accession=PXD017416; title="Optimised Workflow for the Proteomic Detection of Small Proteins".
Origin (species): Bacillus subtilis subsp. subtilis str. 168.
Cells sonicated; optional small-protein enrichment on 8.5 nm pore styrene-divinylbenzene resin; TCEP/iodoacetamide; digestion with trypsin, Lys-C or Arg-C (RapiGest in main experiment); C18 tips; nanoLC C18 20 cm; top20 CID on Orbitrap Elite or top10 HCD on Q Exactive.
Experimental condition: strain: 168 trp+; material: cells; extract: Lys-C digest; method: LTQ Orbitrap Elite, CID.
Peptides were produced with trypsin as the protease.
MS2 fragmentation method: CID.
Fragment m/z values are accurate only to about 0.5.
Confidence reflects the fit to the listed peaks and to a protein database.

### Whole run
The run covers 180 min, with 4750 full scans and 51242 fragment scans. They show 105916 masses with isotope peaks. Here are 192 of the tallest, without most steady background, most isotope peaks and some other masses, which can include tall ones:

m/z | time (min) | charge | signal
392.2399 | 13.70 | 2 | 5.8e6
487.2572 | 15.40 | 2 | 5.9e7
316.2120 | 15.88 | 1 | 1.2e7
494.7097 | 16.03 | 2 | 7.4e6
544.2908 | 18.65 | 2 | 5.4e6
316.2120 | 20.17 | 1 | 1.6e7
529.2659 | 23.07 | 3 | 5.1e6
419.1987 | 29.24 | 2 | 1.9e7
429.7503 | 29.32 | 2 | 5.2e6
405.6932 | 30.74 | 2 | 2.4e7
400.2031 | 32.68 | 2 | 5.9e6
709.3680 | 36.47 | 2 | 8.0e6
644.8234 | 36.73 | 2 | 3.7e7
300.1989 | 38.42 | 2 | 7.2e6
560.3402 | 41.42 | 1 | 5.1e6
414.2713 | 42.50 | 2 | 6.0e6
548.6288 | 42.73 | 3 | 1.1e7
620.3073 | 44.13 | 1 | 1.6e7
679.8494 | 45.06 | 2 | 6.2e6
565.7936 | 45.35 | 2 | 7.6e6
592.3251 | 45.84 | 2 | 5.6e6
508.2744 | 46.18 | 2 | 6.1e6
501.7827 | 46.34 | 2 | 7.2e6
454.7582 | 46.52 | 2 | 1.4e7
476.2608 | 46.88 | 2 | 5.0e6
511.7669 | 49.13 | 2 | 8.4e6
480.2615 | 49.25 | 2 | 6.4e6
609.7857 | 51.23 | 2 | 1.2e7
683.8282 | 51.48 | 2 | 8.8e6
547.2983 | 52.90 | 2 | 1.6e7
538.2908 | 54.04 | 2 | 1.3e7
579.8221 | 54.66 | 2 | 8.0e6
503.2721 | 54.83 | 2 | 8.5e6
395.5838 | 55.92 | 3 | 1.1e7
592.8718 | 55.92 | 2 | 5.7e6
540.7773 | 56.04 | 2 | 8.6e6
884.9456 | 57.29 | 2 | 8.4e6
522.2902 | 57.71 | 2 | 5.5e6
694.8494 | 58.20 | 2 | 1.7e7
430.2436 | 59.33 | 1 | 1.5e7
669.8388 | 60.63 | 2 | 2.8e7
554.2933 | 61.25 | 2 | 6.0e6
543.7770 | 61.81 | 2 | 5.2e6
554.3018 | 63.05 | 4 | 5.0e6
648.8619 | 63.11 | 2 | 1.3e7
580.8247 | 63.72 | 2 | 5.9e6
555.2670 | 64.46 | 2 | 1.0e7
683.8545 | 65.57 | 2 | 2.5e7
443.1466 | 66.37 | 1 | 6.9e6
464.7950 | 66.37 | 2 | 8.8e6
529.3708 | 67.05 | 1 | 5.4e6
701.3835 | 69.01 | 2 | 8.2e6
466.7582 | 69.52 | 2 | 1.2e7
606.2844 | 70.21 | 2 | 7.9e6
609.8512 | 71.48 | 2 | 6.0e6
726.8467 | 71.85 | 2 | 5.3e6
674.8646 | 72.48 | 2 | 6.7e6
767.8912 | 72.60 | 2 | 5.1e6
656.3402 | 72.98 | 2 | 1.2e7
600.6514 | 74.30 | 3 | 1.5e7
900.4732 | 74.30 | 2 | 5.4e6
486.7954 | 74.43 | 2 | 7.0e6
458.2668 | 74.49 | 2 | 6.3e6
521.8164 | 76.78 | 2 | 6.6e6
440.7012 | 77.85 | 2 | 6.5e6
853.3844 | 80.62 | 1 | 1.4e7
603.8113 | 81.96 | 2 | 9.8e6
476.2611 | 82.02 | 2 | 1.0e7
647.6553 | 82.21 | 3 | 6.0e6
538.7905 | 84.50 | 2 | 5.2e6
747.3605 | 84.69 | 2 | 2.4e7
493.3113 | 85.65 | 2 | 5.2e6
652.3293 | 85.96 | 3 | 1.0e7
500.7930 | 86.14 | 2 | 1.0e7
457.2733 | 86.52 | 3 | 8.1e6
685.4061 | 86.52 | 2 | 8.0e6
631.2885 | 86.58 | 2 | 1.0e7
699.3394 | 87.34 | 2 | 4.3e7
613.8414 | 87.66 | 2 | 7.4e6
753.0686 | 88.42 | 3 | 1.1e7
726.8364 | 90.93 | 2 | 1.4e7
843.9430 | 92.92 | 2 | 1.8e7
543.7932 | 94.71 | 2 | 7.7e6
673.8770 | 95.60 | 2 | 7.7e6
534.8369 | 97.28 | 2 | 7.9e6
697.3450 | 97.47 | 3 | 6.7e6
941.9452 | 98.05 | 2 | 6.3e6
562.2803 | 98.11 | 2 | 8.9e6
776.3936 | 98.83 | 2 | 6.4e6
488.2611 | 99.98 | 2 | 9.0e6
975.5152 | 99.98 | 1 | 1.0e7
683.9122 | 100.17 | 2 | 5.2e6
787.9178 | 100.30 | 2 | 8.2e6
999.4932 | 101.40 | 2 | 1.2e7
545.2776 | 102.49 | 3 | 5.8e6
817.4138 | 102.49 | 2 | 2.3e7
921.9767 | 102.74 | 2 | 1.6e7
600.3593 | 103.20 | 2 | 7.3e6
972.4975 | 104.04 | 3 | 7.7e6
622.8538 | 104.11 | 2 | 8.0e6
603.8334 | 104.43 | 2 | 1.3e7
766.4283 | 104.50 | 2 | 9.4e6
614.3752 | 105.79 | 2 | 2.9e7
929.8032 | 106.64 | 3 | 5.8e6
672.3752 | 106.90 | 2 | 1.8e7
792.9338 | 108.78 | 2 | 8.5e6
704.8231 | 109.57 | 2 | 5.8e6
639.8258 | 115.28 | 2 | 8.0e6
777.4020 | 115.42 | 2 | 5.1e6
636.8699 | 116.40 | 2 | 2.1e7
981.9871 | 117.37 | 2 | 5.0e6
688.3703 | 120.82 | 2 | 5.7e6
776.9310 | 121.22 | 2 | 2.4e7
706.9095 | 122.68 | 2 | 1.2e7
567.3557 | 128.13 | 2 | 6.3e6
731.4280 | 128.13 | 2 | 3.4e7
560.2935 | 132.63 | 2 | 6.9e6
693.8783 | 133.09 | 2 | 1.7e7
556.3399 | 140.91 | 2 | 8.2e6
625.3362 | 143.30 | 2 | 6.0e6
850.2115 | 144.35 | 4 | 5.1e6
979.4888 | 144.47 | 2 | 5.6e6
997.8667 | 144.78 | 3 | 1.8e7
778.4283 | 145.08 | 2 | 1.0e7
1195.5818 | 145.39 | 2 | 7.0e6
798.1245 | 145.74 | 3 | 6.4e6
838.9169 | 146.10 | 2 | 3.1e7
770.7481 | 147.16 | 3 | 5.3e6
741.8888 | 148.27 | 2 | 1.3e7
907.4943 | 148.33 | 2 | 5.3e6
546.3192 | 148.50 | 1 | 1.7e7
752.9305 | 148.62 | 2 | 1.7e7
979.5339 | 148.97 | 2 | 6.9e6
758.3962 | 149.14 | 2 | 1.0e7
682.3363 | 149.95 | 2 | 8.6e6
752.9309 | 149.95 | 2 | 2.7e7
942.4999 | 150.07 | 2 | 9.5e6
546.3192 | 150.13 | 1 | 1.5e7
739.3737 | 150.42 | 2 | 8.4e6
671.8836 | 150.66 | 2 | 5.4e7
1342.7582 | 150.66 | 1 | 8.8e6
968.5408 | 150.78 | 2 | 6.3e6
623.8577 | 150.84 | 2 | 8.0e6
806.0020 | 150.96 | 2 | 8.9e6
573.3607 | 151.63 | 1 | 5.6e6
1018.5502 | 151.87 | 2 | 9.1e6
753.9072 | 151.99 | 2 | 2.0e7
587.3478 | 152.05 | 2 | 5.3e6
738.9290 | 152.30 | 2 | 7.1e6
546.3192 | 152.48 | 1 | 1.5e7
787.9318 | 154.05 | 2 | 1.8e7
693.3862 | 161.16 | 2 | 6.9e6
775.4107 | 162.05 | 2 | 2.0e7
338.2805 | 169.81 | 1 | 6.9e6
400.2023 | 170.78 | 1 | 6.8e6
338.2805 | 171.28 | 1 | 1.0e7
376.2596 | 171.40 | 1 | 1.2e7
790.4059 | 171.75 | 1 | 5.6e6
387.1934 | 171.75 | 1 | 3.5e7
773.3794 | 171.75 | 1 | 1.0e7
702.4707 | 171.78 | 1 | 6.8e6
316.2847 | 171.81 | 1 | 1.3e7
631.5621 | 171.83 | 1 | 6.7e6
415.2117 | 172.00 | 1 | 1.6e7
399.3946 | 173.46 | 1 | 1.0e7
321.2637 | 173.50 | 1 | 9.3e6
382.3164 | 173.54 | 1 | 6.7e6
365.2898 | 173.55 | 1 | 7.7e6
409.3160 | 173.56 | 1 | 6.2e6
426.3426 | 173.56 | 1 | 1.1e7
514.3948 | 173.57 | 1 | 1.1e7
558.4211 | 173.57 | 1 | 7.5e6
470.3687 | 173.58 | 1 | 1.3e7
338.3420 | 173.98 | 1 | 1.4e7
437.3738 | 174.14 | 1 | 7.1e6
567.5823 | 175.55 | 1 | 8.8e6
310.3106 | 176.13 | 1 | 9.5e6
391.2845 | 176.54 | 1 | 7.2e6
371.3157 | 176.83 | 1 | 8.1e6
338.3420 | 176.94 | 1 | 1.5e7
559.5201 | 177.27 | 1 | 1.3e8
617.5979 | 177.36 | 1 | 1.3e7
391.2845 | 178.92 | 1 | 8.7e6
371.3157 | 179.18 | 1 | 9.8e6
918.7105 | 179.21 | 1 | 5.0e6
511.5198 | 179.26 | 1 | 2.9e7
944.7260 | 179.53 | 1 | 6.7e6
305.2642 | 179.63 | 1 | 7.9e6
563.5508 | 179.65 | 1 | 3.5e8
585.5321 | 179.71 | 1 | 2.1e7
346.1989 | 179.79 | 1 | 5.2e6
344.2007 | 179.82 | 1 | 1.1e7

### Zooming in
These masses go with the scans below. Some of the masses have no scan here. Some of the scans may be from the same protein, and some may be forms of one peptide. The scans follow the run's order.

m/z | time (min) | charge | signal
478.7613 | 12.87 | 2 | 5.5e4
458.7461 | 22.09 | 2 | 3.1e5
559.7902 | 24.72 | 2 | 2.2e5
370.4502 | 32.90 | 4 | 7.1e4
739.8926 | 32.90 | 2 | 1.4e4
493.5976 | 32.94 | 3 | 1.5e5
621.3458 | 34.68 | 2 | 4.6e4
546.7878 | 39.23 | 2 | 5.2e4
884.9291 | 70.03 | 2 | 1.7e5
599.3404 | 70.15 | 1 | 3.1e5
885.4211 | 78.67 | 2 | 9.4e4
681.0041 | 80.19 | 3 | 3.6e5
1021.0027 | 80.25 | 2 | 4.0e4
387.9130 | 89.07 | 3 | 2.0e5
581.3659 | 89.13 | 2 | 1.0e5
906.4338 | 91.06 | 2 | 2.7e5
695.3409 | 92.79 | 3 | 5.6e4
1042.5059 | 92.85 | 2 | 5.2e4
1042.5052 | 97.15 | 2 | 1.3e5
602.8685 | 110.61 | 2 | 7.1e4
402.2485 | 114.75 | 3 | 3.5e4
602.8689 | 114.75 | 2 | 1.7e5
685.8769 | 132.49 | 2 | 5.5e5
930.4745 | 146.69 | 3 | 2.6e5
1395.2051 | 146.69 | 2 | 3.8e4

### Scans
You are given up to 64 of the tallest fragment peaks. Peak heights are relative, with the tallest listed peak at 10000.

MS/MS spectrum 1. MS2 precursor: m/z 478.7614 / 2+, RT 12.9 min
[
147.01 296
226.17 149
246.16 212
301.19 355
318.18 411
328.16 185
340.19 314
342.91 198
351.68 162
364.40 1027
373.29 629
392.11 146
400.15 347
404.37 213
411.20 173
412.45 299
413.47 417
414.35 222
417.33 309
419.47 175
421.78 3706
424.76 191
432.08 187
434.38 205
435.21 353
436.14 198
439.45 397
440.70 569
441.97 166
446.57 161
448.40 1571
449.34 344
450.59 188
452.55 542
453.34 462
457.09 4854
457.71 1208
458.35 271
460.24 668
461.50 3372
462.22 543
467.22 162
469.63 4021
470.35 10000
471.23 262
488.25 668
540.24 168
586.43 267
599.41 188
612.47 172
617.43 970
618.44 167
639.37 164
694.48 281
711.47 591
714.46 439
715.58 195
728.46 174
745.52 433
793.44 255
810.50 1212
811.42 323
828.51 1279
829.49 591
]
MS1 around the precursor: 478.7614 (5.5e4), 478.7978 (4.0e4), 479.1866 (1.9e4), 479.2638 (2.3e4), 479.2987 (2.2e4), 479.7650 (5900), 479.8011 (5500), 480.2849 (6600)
Fragment ions: {"147.01": "y1", "301.19": "y2-NH3", "318.18": "y2", "340.19": "b3", "364.40": "y6-H2O++", "373.29": "y6++", "417.33": "y3", "421.78": "y7++", "469.63": "parent-H2O++", "488.25": "y4", "617.43": "y5", "618.44": "y5 13C", "745.52": "y6", "793.44": "b7-NH3", "810.50": "b7", "811.42": "b7 13C"}
ID: NPQEAVK[Carbamyl]K
Confidence: probable, 90%
From: Ribose import ATP-binding protein RbsA (rbsA, P36947)

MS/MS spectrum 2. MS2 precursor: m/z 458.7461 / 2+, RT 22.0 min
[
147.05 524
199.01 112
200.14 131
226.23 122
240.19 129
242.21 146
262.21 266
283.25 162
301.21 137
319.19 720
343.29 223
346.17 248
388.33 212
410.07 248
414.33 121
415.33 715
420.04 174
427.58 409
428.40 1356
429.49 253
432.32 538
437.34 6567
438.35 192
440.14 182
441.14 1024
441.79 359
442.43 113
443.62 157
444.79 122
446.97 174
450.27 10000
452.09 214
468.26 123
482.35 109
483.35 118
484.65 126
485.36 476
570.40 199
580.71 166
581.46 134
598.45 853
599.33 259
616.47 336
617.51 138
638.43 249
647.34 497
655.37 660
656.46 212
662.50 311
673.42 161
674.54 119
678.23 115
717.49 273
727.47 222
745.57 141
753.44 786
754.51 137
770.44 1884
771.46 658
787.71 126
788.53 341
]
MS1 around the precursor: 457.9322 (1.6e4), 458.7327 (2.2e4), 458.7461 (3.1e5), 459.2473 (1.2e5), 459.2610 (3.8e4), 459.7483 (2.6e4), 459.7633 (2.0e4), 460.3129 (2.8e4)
Fragment ions: {"147.05": "y1", "262.21": "y2", "319.19": "y3", "415.33": "y4-NH3", "432.32": "y4", "485.36": "b4", "598.45": "b5", "616.47": "y6", "617.51": "y6 13C", "638.43": "b6-NH3", "655.37": "b6", "656.46": "b6 13C", "717.49": "y7", "753.44": "b7-NH3", "754.51": "b7-NH3 13C", "770.44": "b7", "771.46": "b7 13C"}
ID: [Carbamyl]-RTPSLGDK
Confidence: probable, 90%
From: Ribose import ATP-binding protein RbsA (rbsA, P36947)

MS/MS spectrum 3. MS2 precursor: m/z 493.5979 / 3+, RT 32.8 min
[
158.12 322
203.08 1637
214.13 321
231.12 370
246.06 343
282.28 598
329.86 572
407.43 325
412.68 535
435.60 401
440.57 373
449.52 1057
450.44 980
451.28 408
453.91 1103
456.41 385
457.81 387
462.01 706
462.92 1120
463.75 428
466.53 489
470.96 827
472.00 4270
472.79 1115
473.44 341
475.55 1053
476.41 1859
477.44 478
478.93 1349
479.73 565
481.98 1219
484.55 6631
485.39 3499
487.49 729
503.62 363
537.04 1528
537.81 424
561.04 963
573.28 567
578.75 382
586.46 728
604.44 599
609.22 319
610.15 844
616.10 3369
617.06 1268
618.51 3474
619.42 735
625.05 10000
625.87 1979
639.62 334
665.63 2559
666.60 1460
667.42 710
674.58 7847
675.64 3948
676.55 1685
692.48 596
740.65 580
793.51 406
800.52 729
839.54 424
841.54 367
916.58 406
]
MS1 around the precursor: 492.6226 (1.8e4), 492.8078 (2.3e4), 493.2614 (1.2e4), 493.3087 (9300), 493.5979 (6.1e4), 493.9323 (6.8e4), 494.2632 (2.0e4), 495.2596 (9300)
Fragment ions: {"203.08": "a2", "231.12": "b2", "453.91": "y7++", "537.04": "b9++", "573.28": "b5", "618.51": "b10++", "625.05": "y10++", "674.58": "y11++", "692.48": "y5", "793.51": "y6", "916.58": "b8"}
ID: MVGRELTERYPK
Confidence: secure, 99%
From: Ribose import ATP-binding protein RbsA (rbsA, P36947)

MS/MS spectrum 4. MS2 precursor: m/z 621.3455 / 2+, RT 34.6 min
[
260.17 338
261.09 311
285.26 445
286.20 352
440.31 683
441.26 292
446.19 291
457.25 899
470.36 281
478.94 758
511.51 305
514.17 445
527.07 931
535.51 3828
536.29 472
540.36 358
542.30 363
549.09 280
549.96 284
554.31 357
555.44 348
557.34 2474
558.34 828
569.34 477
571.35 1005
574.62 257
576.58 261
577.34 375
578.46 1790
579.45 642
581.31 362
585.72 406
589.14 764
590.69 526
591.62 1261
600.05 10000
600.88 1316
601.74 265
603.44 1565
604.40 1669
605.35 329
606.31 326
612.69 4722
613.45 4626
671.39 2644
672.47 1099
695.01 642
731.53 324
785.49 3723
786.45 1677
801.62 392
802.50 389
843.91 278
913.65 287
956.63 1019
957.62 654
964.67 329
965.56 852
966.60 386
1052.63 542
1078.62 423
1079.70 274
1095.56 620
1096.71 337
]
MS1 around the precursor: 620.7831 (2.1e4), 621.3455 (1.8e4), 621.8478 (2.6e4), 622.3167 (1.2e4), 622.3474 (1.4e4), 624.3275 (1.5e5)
Fragment ions: {"440.31": "b4-NH3", "446.19": "y4", "457.25": "b4", "535.51": "y9++", "554.31": "b5-NH3", "557.34": "y5-NH3", "558.34": "y5-NH3 13C", "571.35": "b5", "612.69": "parent-H2O++", "671.39": "y6", "672.47": "y6 13C", "785.49": "y7", "786.45": "y7 13C", "956.63": "y8", "957.62": "y8 13C", "1052.63": "y9-NH3", "1078.62": "b10-NH3", "1079.70": "b10-NH3 13C", "1095.56": "b10", "1096.71": "b10 13C"}
ID: TAIK[Carbamyl]NPQEAVK
Confidence: probable, 85%
From: Ribose import ATP-binding protein RbsA (rbsA, P36947)

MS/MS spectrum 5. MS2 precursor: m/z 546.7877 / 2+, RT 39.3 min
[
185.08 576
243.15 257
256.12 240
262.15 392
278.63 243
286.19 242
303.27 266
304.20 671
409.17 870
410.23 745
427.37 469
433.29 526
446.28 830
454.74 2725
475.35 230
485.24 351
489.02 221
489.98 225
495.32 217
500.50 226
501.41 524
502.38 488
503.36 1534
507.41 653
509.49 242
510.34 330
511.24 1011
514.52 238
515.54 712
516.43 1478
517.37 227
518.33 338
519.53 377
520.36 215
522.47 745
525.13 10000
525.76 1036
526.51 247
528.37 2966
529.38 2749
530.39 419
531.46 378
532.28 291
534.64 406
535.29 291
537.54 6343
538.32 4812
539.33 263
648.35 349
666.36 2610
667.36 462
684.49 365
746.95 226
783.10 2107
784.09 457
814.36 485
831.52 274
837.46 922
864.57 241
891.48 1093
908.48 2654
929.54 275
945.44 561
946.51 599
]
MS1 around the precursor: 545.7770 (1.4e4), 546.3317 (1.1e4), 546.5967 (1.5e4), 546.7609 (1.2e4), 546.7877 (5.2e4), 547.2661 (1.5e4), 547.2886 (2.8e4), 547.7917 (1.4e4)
Fragment ions: {"185.08": "b2", "256.12": "b3", "262.15": "y2", "409.17": "y3", "427.37": "b4", "454.74": "y7++", "511.24": "y8++", "528.37": "a5", "648.35": "y5-H2O", "666.36": "y5", "684.49": "b6", "814.36": "b7-NH3", "831.52": "b7", "837.46": "y6", "891.48": "y7-NH3", "908.48": "y7", "929.54": "b8-NH3", "946.51": "b8"}
ID: ALAK[Carbamyl]EQFDK
Confidence: probable, 90%
From: Ribose import ATP-binding protein RbsA (rbsA, P36947)

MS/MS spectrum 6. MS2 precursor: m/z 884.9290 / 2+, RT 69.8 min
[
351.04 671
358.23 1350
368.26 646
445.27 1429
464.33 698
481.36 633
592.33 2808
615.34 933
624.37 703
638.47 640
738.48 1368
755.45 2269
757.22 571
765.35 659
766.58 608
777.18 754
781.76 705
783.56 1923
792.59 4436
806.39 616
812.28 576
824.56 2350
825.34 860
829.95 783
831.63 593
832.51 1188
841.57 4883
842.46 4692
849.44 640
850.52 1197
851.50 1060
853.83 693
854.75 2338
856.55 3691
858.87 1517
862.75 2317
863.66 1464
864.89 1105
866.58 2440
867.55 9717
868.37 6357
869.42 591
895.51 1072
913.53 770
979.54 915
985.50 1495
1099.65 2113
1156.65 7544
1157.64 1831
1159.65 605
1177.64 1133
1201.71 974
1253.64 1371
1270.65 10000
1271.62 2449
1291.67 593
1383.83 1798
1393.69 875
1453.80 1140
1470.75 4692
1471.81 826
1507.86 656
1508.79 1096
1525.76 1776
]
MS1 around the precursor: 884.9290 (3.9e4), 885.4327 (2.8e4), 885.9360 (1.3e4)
Fragment ions: {"358.23": "y3", "368.26": "b4-H2O", "445.27": "y4", "481.36": "b5-H2O", "592.33": "y5", "738.48": "y6-NH3", "755.45": "y6", "783.56": "y14-H2O++", "792.59": "y14++", "856.55": "y7", "895.51": "b9-H2O", "913.53": "b9", "985.50": "y8", "1099.65": "y9", "1156.65": "y10", "1157.64": "y10 13C", "1159.65": "b11-H2O", "1177.64": "b11", "1253.64": "y11-NH3", "1270.65": "y11", "1271.62": "y11 13C", "1383.83": "y12", "1393.69": "b13-H2O", "1453.80": "y13-NH3", "1470.75": "y13", "1471.81": "y13 13C", "1507.86": "b14-H2O", "1508.79": "b14-NH3", "1525.76": "b14"}
ID: GQISINGNETYFSNPK
Confidence: secure, 99%
From: Ribose import ATP-binding protein RbsA (rbsA, P36947)

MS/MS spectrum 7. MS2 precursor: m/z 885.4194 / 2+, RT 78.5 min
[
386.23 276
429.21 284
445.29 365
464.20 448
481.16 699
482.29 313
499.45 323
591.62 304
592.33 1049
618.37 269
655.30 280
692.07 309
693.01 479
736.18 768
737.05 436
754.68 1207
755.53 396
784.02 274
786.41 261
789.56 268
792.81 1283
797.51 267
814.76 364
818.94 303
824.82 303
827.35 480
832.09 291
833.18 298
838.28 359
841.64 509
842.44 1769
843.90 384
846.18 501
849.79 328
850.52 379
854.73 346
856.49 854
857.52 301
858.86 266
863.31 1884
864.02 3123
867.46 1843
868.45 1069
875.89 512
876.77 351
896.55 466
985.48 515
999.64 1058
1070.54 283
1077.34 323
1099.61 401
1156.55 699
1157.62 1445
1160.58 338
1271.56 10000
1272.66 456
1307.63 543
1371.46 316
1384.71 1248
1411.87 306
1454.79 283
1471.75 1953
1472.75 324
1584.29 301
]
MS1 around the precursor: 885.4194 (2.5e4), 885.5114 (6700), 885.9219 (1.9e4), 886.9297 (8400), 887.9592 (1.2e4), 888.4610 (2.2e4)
Compared with scan 6, the neutral mass is about 0.98 Da heavier. The peaks in common include scan 6's y4, y5, y7, y8, y9, y10 and y14++.
Fragment ions: {"386.23": "b4", "445.29": "y4", "499.45": "b5", "592.33": "y5", "693.01": "y12++", "792.81": "y14++", "856.49": "y7", "857.52": "y7 13C", "896.55": "b9-H2O", "985.48": "y8", "1099.61": "y9", "1156.55": "y10", "1160.58": "b11-H2O", "1271.56": "y11", "1272.66": "y11 13C", "1307.63": "b12-H2O", "1384.71": "y12", "1471.75": "y13", "1472.75": "y13 13C"}
ID: GQISIN[Deamidated]GNETYFSNPK
Confidence: probable, 95%
From: Ribose import ATP-binding protein RbsA (rbsA, P36947)

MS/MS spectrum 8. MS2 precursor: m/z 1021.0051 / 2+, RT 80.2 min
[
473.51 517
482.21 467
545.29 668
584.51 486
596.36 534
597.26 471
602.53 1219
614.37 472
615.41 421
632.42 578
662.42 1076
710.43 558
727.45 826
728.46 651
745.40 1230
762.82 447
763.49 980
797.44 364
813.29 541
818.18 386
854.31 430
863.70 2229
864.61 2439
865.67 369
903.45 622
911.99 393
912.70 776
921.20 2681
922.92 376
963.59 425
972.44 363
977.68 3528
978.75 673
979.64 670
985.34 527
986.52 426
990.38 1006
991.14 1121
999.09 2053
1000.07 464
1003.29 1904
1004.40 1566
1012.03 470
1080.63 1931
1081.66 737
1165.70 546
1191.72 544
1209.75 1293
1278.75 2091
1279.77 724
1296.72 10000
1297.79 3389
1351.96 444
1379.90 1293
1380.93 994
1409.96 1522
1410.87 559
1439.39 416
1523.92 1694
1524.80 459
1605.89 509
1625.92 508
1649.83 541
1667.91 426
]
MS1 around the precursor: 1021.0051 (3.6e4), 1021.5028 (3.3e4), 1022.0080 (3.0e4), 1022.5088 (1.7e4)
Fragment ions: {"473.51": "y4", "584.51": "y5-H2O", "602.53": "y5", "614.37": "b6-H2O", "632.42": "b6", "727.45": "b7-H2O", "745.40": "b7", "863.70": "y15++", "864.61": "y7", "865.67": "y7 13C", "921.20": "y16++", "979.64": "y8", "1080.63": "y9", "1081.66": "y9 13C", "1191.72": "y10-H2O", "1209.75": "y10", "1278.75": "y11-H2O", "1296.72": "y11", "1297.79": "y11 13C", "1409.96": "y12", "1410.87": "y12 13C", "1523.92": "y13", "1524.80": "y13 13C", "1649.83": "b15-H2O", "1667.91": "b15"}
ID: TVDTTNISETDFDEVVKK
Confidence: secure, 99%
From: Ribose import ATP-binding protein RbsA (rbsA, P36947)

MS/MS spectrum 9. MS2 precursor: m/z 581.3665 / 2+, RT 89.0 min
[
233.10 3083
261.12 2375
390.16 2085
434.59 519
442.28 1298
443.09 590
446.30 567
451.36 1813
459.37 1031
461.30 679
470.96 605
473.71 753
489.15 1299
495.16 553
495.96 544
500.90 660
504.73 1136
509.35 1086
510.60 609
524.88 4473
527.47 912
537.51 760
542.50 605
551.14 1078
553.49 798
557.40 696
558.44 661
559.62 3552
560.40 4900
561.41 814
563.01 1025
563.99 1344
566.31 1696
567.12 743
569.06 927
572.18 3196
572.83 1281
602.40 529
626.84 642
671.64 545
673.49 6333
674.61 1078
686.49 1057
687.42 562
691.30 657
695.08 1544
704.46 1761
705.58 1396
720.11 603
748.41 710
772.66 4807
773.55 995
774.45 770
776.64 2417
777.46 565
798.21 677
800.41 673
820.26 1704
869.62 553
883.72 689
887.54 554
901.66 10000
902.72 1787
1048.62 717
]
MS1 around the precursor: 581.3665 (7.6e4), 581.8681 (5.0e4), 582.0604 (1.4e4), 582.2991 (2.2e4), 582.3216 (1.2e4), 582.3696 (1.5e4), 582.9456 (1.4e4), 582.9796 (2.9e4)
Fragment ions: {"233.10": "a2", "261.12": "b2", "390.16": "b3", "442.28": "y4-NH3 or y8-H2O++", "451.36": "y8++", "459.37": "y4", "461.30": "a4", "489.15": "b4", "524.88": "y9++", "542.50": "y5-H2O", "560.40": "y5", "561.41": "y5 13C", "572.18": "parent-H2O++", "602.40": "b5", "673.49": "y6", "674.61": "y6 13C", "772.66": "y7", "773.55": "y7 13C", "869.62": "b8-H2O", "883.72": "y8-H2O", "887.54": "b8", "901.66": "y8", "902.72": "y8 13C", "1048.62": "y9"}
ID: LFEVITALKK
Confidence: secure, 99%
From: Ribose import ATP-binding protein RbsA (rbsA, P36947)

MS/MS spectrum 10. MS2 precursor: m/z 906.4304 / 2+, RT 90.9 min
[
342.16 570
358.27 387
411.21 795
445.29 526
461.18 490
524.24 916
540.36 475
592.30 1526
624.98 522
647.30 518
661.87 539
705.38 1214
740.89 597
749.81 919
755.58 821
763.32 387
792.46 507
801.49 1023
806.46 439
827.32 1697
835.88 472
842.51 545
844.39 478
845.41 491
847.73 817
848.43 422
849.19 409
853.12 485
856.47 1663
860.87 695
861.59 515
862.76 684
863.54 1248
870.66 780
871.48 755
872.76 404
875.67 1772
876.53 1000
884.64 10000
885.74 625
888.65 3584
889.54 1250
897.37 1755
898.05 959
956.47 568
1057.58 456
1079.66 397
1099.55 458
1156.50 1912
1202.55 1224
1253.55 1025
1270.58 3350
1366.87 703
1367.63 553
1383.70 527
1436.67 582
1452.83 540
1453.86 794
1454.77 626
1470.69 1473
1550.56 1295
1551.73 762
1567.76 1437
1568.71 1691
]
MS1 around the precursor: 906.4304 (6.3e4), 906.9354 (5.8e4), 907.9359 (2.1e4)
Relative to scan 6, this peptide measures about 43.00 Da heavier. Shared peaks include scan 6's y5, y7, y9, y10, y11, y12, y13 and y14++. Moved by the same mass: that scan's b9 to 956.47, b14 to 1568.71.
Fragment ions: {"342.16": "b3", "358.27": "y3", "411.21": "b4-H2O", "445.29": "y4", "524.24": "b5-H2O", "592.30": "y5", "792.46": "y14++", "827.32": "b8", "856.47": "y7", "897.37": "parent-H2O++", "956.47": "b9", "1057.58": "b10", "1099.55": "y9", "1156.50": "y10", "1202.55": "b11-H2O", "1253.55": "y11-NH3", "1270.58": "y11", "1367.63": "b12", "1383.70": "y12", "1436.67": "b13-H2O", "1452.83": "y13-H2O", "1470.69": "y13", "1550.56": "b14-H2O", "1568.71": "b14"}
ID: [Carbamyl]-GQISINGNETYFSNPK
Confidence: favoured, 80%
From: Ribose import ATP-binding protein RbsA (rbsA, P36947), if the peptide is right

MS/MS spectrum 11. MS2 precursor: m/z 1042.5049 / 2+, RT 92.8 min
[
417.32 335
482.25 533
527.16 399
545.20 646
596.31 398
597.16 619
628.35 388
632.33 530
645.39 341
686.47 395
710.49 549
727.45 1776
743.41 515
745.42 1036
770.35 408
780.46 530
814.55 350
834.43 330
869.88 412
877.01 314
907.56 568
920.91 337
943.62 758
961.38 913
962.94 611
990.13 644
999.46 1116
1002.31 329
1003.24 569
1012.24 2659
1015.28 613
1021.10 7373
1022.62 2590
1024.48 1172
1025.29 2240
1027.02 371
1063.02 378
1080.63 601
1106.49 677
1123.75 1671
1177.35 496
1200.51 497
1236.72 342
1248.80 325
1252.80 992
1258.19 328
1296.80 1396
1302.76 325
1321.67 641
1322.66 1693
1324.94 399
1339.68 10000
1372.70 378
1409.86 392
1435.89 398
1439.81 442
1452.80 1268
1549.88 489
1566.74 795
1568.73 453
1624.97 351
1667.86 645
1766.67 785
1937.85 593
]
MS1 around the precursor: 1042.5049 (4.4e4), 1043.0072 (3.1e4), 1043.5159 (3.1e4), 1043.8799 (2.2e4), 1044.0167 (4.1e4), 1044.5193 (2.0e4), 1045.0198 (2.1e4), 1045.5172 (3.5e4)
Relative to scan 8, the neutral mass is about 43.00 Da heavier. Shared peaks include that scan's b6 and b7. Shifted by that mass: that scan's y5 to 645.39, y7 to 907.56, y8 to 1022.62, y9 to 1123.75, y10 to 1252.80.
Fragment ions: {"628.35": "y5-NH3", "632.33": "b6", "645.39": "y5", "727.45": "b7-H2O", "743.41": "y6-NH3", "745.42": "b7", "814.55": "b8-H2O", "907.56": "y7", "943.62": "b9-H2O", "961.38": "b9", "1022.62": "y8", "1106.49": "y9-NH3", "1123.75": "y9", "1252.80": "y10", "1321.67": "y11-H2O", "1322.66": "y11-NH3", "1339.68": "y11", "1435.89": "y12-NH3", "1439.81": "b13", "1452.80": "y12", "1549.88": "y13-NH3", "1566.74": "y13", "1568.73": "b14", "1766.67": "b16", "1937.85": "b17"}
ID: TVDTTNISETDFDEVVK[Carbamyl]K
Confidence: probable, 90%
From: Ribose import ATP-binding protein RbsA (rbsA, P36947)

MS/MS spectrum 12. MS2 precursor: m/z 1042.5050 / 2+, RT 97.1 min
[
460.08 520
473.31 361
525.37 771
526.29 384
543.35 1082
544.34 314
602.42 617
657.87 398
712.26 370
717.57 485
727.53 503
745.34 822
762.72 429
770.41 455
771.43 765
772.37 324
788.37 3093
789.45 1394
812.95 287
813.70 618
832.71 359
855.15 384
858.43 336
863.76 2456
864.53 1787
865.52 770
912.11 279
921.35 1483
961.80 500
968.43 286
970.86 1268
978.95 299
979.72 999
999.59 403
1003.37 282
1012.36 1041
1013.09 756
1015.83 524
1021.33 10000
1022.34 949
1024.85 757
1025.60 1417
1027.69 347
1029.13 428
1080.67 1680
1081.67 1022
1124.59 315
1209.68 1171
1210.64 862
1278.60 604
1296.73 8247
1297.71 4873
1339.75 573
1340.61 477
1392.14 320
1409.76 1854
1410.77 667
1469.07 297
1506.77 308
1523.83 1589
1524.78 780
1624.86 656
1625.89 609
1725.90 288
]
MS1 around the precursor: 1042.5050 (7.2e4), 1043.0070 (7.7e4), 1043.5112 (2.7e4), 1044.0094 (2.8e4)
Relative to scan 8, this peptide measures about 43.00 Da heavier. Recurring here: scan 8's y8, y9, y10, y11, y12, y13, y15++ and y16++. Moved by the same mass: scan 8's b7 to 788.37.
Fragment ions: {"473.31": "y4", "543.35": "b5-H2O", "544.34": "b5-H2O 13C", "602.42": "y5", "717.57": "y6", "770.41": "b7-H2O", "771.43": "b7-NH3", "772.37": "b7-NH3 13C", "788.37": "b7", "789.45": "b7 13C", "812.95": "y14++", "858.43": "b8-NH3", "863.76": "y15++", "864.53": "y7", "865.52": "y7 13C", "921.35": "y16++", "970.86": "y17++", "979.72": "y8", "1080.67": "y9", "1081.67": "y9 13C", "1209.68": "y10", "1210.64": "y10 13C", "1278.60": "y11-H2O", "1296.73": "y11", "1297.71": "y11 13C", "1339.75": "a12", "1409.76": "y12", "1410.77": "y12 13C", "1506.77": "y13-NH3", "1523.83": "y13", "1524.78": "y13 13C", "1624.86": "y14", "1625.89": "y14 13C", "1725.90": "y15"}
ID: [Carbamyl]-TVDTTNISETDFDEVVKK
Confidence: favoured, 80%
From: Ribose import ATP-binding protein RbsA (rbsA, P36947), if the peptide is right

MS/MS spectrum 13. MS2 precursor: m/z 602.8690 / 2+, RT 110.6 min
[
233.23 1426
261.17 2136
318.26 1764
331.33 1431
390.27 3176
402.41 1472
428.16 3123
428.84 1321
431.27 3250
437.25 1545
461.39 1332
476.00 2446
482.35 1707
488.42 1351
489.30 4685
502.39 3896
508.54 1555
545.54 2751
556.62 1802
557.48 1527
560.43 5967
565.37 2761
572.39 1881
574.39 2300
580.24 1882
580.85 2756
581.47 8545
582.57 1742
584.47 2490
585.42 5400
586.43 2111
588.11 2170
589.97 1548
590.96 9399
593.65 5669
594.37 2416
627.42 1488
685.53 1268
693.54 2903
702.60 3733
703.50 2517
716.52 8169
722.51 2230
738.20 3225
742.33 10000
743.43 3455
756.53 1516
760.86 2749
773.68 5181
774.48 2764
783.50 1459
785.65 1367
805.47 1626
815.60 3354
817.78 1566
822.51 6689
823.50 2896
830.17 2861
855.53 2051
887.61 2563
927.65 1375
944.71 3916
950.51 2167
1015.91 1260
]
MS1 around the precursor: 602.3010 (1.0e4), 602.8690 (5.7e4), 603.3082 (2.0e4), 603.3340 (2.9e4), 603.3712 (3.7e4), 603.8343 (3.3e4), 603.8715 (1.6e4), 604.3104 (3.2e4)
Fragment ions: no assignments
ID: unknown

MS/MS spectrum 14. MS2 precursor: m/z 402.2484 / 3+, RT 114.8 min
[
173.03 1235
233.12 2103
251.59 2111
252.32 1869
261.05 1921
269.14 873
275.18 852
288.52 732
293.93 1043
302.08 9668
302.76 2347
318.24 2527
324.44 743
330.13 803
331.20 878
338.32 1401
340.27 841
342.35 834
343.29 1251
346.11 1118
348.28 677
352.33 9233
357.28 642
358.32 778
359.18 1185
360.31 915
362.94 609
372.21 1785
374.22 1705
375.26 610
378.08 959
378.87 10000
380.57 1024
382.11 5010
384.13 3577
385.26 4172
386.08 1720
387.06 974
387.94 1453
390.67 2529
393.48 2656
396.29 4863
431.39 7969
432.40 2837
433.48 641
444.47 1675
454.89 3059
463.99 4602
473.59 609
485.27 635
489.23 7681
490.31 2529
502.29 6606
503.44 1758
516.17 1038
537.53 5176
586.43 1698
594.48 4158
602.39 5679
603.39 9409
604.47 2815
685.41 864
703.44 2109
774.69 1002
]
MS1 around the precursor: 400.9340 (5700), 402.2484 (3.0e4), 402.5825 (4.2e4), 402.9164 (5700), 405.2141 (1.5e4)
Against scan 9, the neutral mass is about 43.00 Da heavier. Shared peaks include scan 9's b4 and b5. Moved by the same mass: that scan's y4 to 502.29, y5 to 603.39.
Fragment ions: {"302.08": "y5++ or b5++", "318.24": "y2", "352.33": "b6++", "372.21": "b3-H2O", "378.87": "b7-H2O++", "387.94": "b7++", "396.29": "parent-H2O+++", "431.39": "y3", "432.40": "y3 13C", "444.47": "b8++", "485.27": "y4-NH3", "489.23": "b4", "490.31": "b4 13C", "502.29": "y4", "503.44": "y4 13C", "586.43": "y5-NH3", "602.39": "b5", "603.39": "y5", "604.47": "y5 13C", "685.41": "b6-H2O", "703.44": "b6"}
ID: LFEVITALK[Carbamyl]K
Confidence: probable, 85%
From: Ribose import ATP-binding protein RbsA (rbsA, P36947)

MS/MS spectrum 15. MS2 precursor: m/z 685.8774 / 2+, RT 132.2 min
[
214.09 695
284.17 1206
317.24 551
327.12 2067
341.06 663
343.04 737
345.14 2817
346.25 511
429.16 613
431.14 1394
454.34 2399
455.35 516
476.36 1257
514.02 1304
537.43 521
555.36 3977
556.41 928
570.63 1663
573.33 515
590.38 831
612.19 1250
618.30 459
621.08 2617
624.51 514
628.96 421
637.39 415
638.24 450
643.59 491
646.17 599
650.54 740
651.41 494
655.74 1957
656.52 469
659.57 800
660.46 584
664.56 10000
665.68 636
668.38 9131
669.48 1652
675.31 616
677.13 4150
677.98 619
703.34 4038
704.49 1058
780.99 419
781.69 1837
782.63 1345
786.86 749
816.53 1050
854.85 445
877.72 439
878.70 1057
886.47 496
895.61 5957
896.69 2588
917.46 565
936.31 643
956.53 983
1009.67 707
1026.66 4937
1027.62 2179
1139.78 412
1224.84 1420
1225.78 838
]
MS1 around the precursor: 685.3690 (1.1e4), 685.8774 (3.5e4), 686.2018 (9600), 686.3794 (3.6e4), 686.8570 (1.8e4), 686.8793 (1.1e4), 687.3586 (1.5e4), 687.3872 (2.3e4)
Fragment ions: {"214.09": "b2-H2O", "284.17": "y2", "317.24": "a3", "327.12": "b3-H2O", "345.14": "b3", "454.34": "y4", "455.35": "y4 13C", "476.36": "b4", "514.02": "y9++", "537.43": "y5-H2O", "555.36": "y5", "556.41": "y5 13C", "570.63": "y10++", "573.33": "b5-NH3", "590.38": "b5", "621.08": "y11++", "650.54": "y6-H2O", "668.38": "y6", "669.48": "y6 13C", "675.31": "a6", "677.13": "parent-H2O++", "703.34": "b6", "704.49": "b6 13C", "781.69": "y7", "816.53": "b7", "877.72": "y8-H2O", "878.70": "y8-NH3", "895.61": "y8", "896.69": "y8 13C", "917.46": "b8", "956.53": "b9-H2O", "1009.67": "y9-NH3", "1026.66": "y9", "1027.62": "y9 13C", "1139.78": "y10", "1224.84": "b11", "1225.78": "b11 13C"}
ID: [Carbamyl]-STLMNILTGLHK
Confidence: probable, 90%
From: Ribose import ATP-binding protein RbsA (rbsA, P36947)

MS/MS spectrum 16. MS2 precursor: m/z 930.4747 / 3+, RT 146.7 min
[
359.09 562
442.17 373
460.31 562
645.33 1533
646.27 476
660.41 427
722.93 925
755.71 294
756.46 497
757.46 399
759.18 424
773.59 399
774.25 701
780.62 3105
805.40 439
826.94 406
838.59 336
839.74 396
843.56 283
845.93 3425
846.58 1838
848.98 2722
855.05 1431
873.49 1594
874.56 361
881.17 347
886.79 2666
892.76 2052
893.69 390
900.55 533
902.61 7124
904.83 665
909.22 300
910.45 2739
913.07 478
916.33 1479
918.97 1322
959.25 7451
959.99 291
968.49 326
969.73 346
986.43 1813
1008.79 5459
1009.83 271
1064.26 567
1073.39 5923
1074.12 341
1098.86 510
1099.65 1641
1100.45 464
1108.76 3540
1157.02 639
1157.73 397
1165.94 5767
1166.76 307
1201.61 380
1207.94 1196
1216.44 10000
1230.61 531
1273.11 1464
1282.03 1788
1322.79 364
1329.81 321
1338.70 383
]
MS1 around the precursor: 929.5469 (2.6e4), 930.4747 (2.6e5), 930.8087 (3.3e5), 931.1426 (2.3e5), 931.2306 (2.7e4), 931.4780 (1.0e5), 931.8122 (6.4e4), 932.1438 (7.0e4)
Fragment ions: {"359.09": "b3", "442.17": "b4-H2O", "460.31": "b4", "645.33": "b6", "646.27": "b6 13C", "722.93": "y13++", "756.46": "b7-H2O", "774.25": "b7", "780.62": "y14++", "845.93": "y15++", "848.98": "y23-H2O+++", "855.05": "y23+++", "873.49": "b8", "874.56": "b8 13C", "892.76": "y24+++", "902.61": "y16++", "959.25": "y17++", "968.49": "b9-H2O", "986.43": "b9", "1008.79": "y18++", "1073.39": "y19++", "1108.76": "y20++", "1157.73": "b21++", "1165.94": "y21++", "1216.44": "y22++", "1230.61": "b11", "1273.11": "y23-H2O++ or y23-NH3++", "1282.03": "y23++"}
ID: [Carbamyl]-ALMTNAEVIIMDEPTAALTEREISK
Confidence: probable, 85%
From: Ribose import ATP-binding protein RbsA (rbsA, P36947)

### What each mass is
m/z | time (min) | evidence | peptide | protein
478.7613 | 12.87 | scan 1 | NPQEAVK[Carbamyl]K | rbsA
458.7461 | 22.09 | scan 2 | [Carbamyl]-RTPSLGDK | rbsA
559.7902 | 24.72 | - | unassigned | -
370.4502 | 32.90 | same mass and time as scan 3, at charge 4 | MVGRELTERYPK | rbsA
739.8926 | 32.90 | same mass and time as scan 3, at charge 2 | MVGRELTERYPK | rbsA
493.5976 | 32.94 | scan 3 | MVGRELTERYPK | rbsA
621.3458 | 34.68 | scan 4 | TAIK[Carbamyl]NPQEAVK | rbsA
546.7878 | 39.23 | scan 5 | ALAK[Carbamyl]EQFDK | rbsA
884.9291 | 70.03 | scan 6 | GQISINGNETYFSNPK | rbsA
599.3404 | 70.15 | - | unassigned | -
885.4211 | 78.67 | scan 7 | GQISIN[Deamidated]GNETYFSNPK | rbsA
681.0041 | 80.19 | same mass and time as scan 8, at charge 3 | TVDTTNISETDFDEVVKK | rbsA
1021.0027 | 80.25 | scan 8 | TVDTTNISETDFDEVVKK | rbsA
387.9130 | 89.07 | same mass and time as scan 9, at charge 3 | LFEVITALKK | rbsA
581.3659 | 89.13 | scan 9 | LFEVITALKK | rbsA
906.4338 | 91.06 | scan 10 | [Carbamyl]-GQISINGNETYFSNPK (uncertain) | rbsA, if the peptide is right
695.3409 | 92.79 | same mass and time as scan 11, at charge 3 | TVDTTNISETDFDEVVK[Carbamyl]K | rbsA
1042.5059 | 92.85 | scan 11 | TVDTTNISETDFDEVVK[Carbamyl]K | rbsA
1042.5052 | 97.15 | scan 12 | [Carbamyl]-TVDTTNISETDFDEVVKK (uncertain) | rbsA, if the peptide is right
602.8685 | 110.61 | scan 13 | unassigned | -
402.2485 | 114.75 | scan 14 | LFEVITALK[Carbamyl]K | rbsA
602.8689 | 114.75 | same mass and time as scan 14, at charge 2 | LFEVITALK[Carbamyl]K | rbsA
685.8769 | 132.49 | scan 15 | [Carbamyl]-STLMNILTGLHK | rbsA
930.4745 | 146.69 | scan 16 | [Carbamyl]-ALMTNAEVIIMDEPTAALTEREISK | rbsA
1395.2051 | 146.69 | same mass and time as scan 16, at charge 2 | [Carbamyl]-ALMTNAEVIIMDEPTAALTEREISK | rbsA

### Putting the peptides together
- Scans 1, 2, 3, 4, 5, 6, 7, 8, 9, 11, 14, 15 and 16: 10 peptides of Ribose import ATP-binding protein RbsA (rbsA, P36947). These scans cover residues 42-53, 57-72, 118-126, 153-187, 217-254 and 315-326 of its 493 residues. Scans 10 and 12 may belong here too.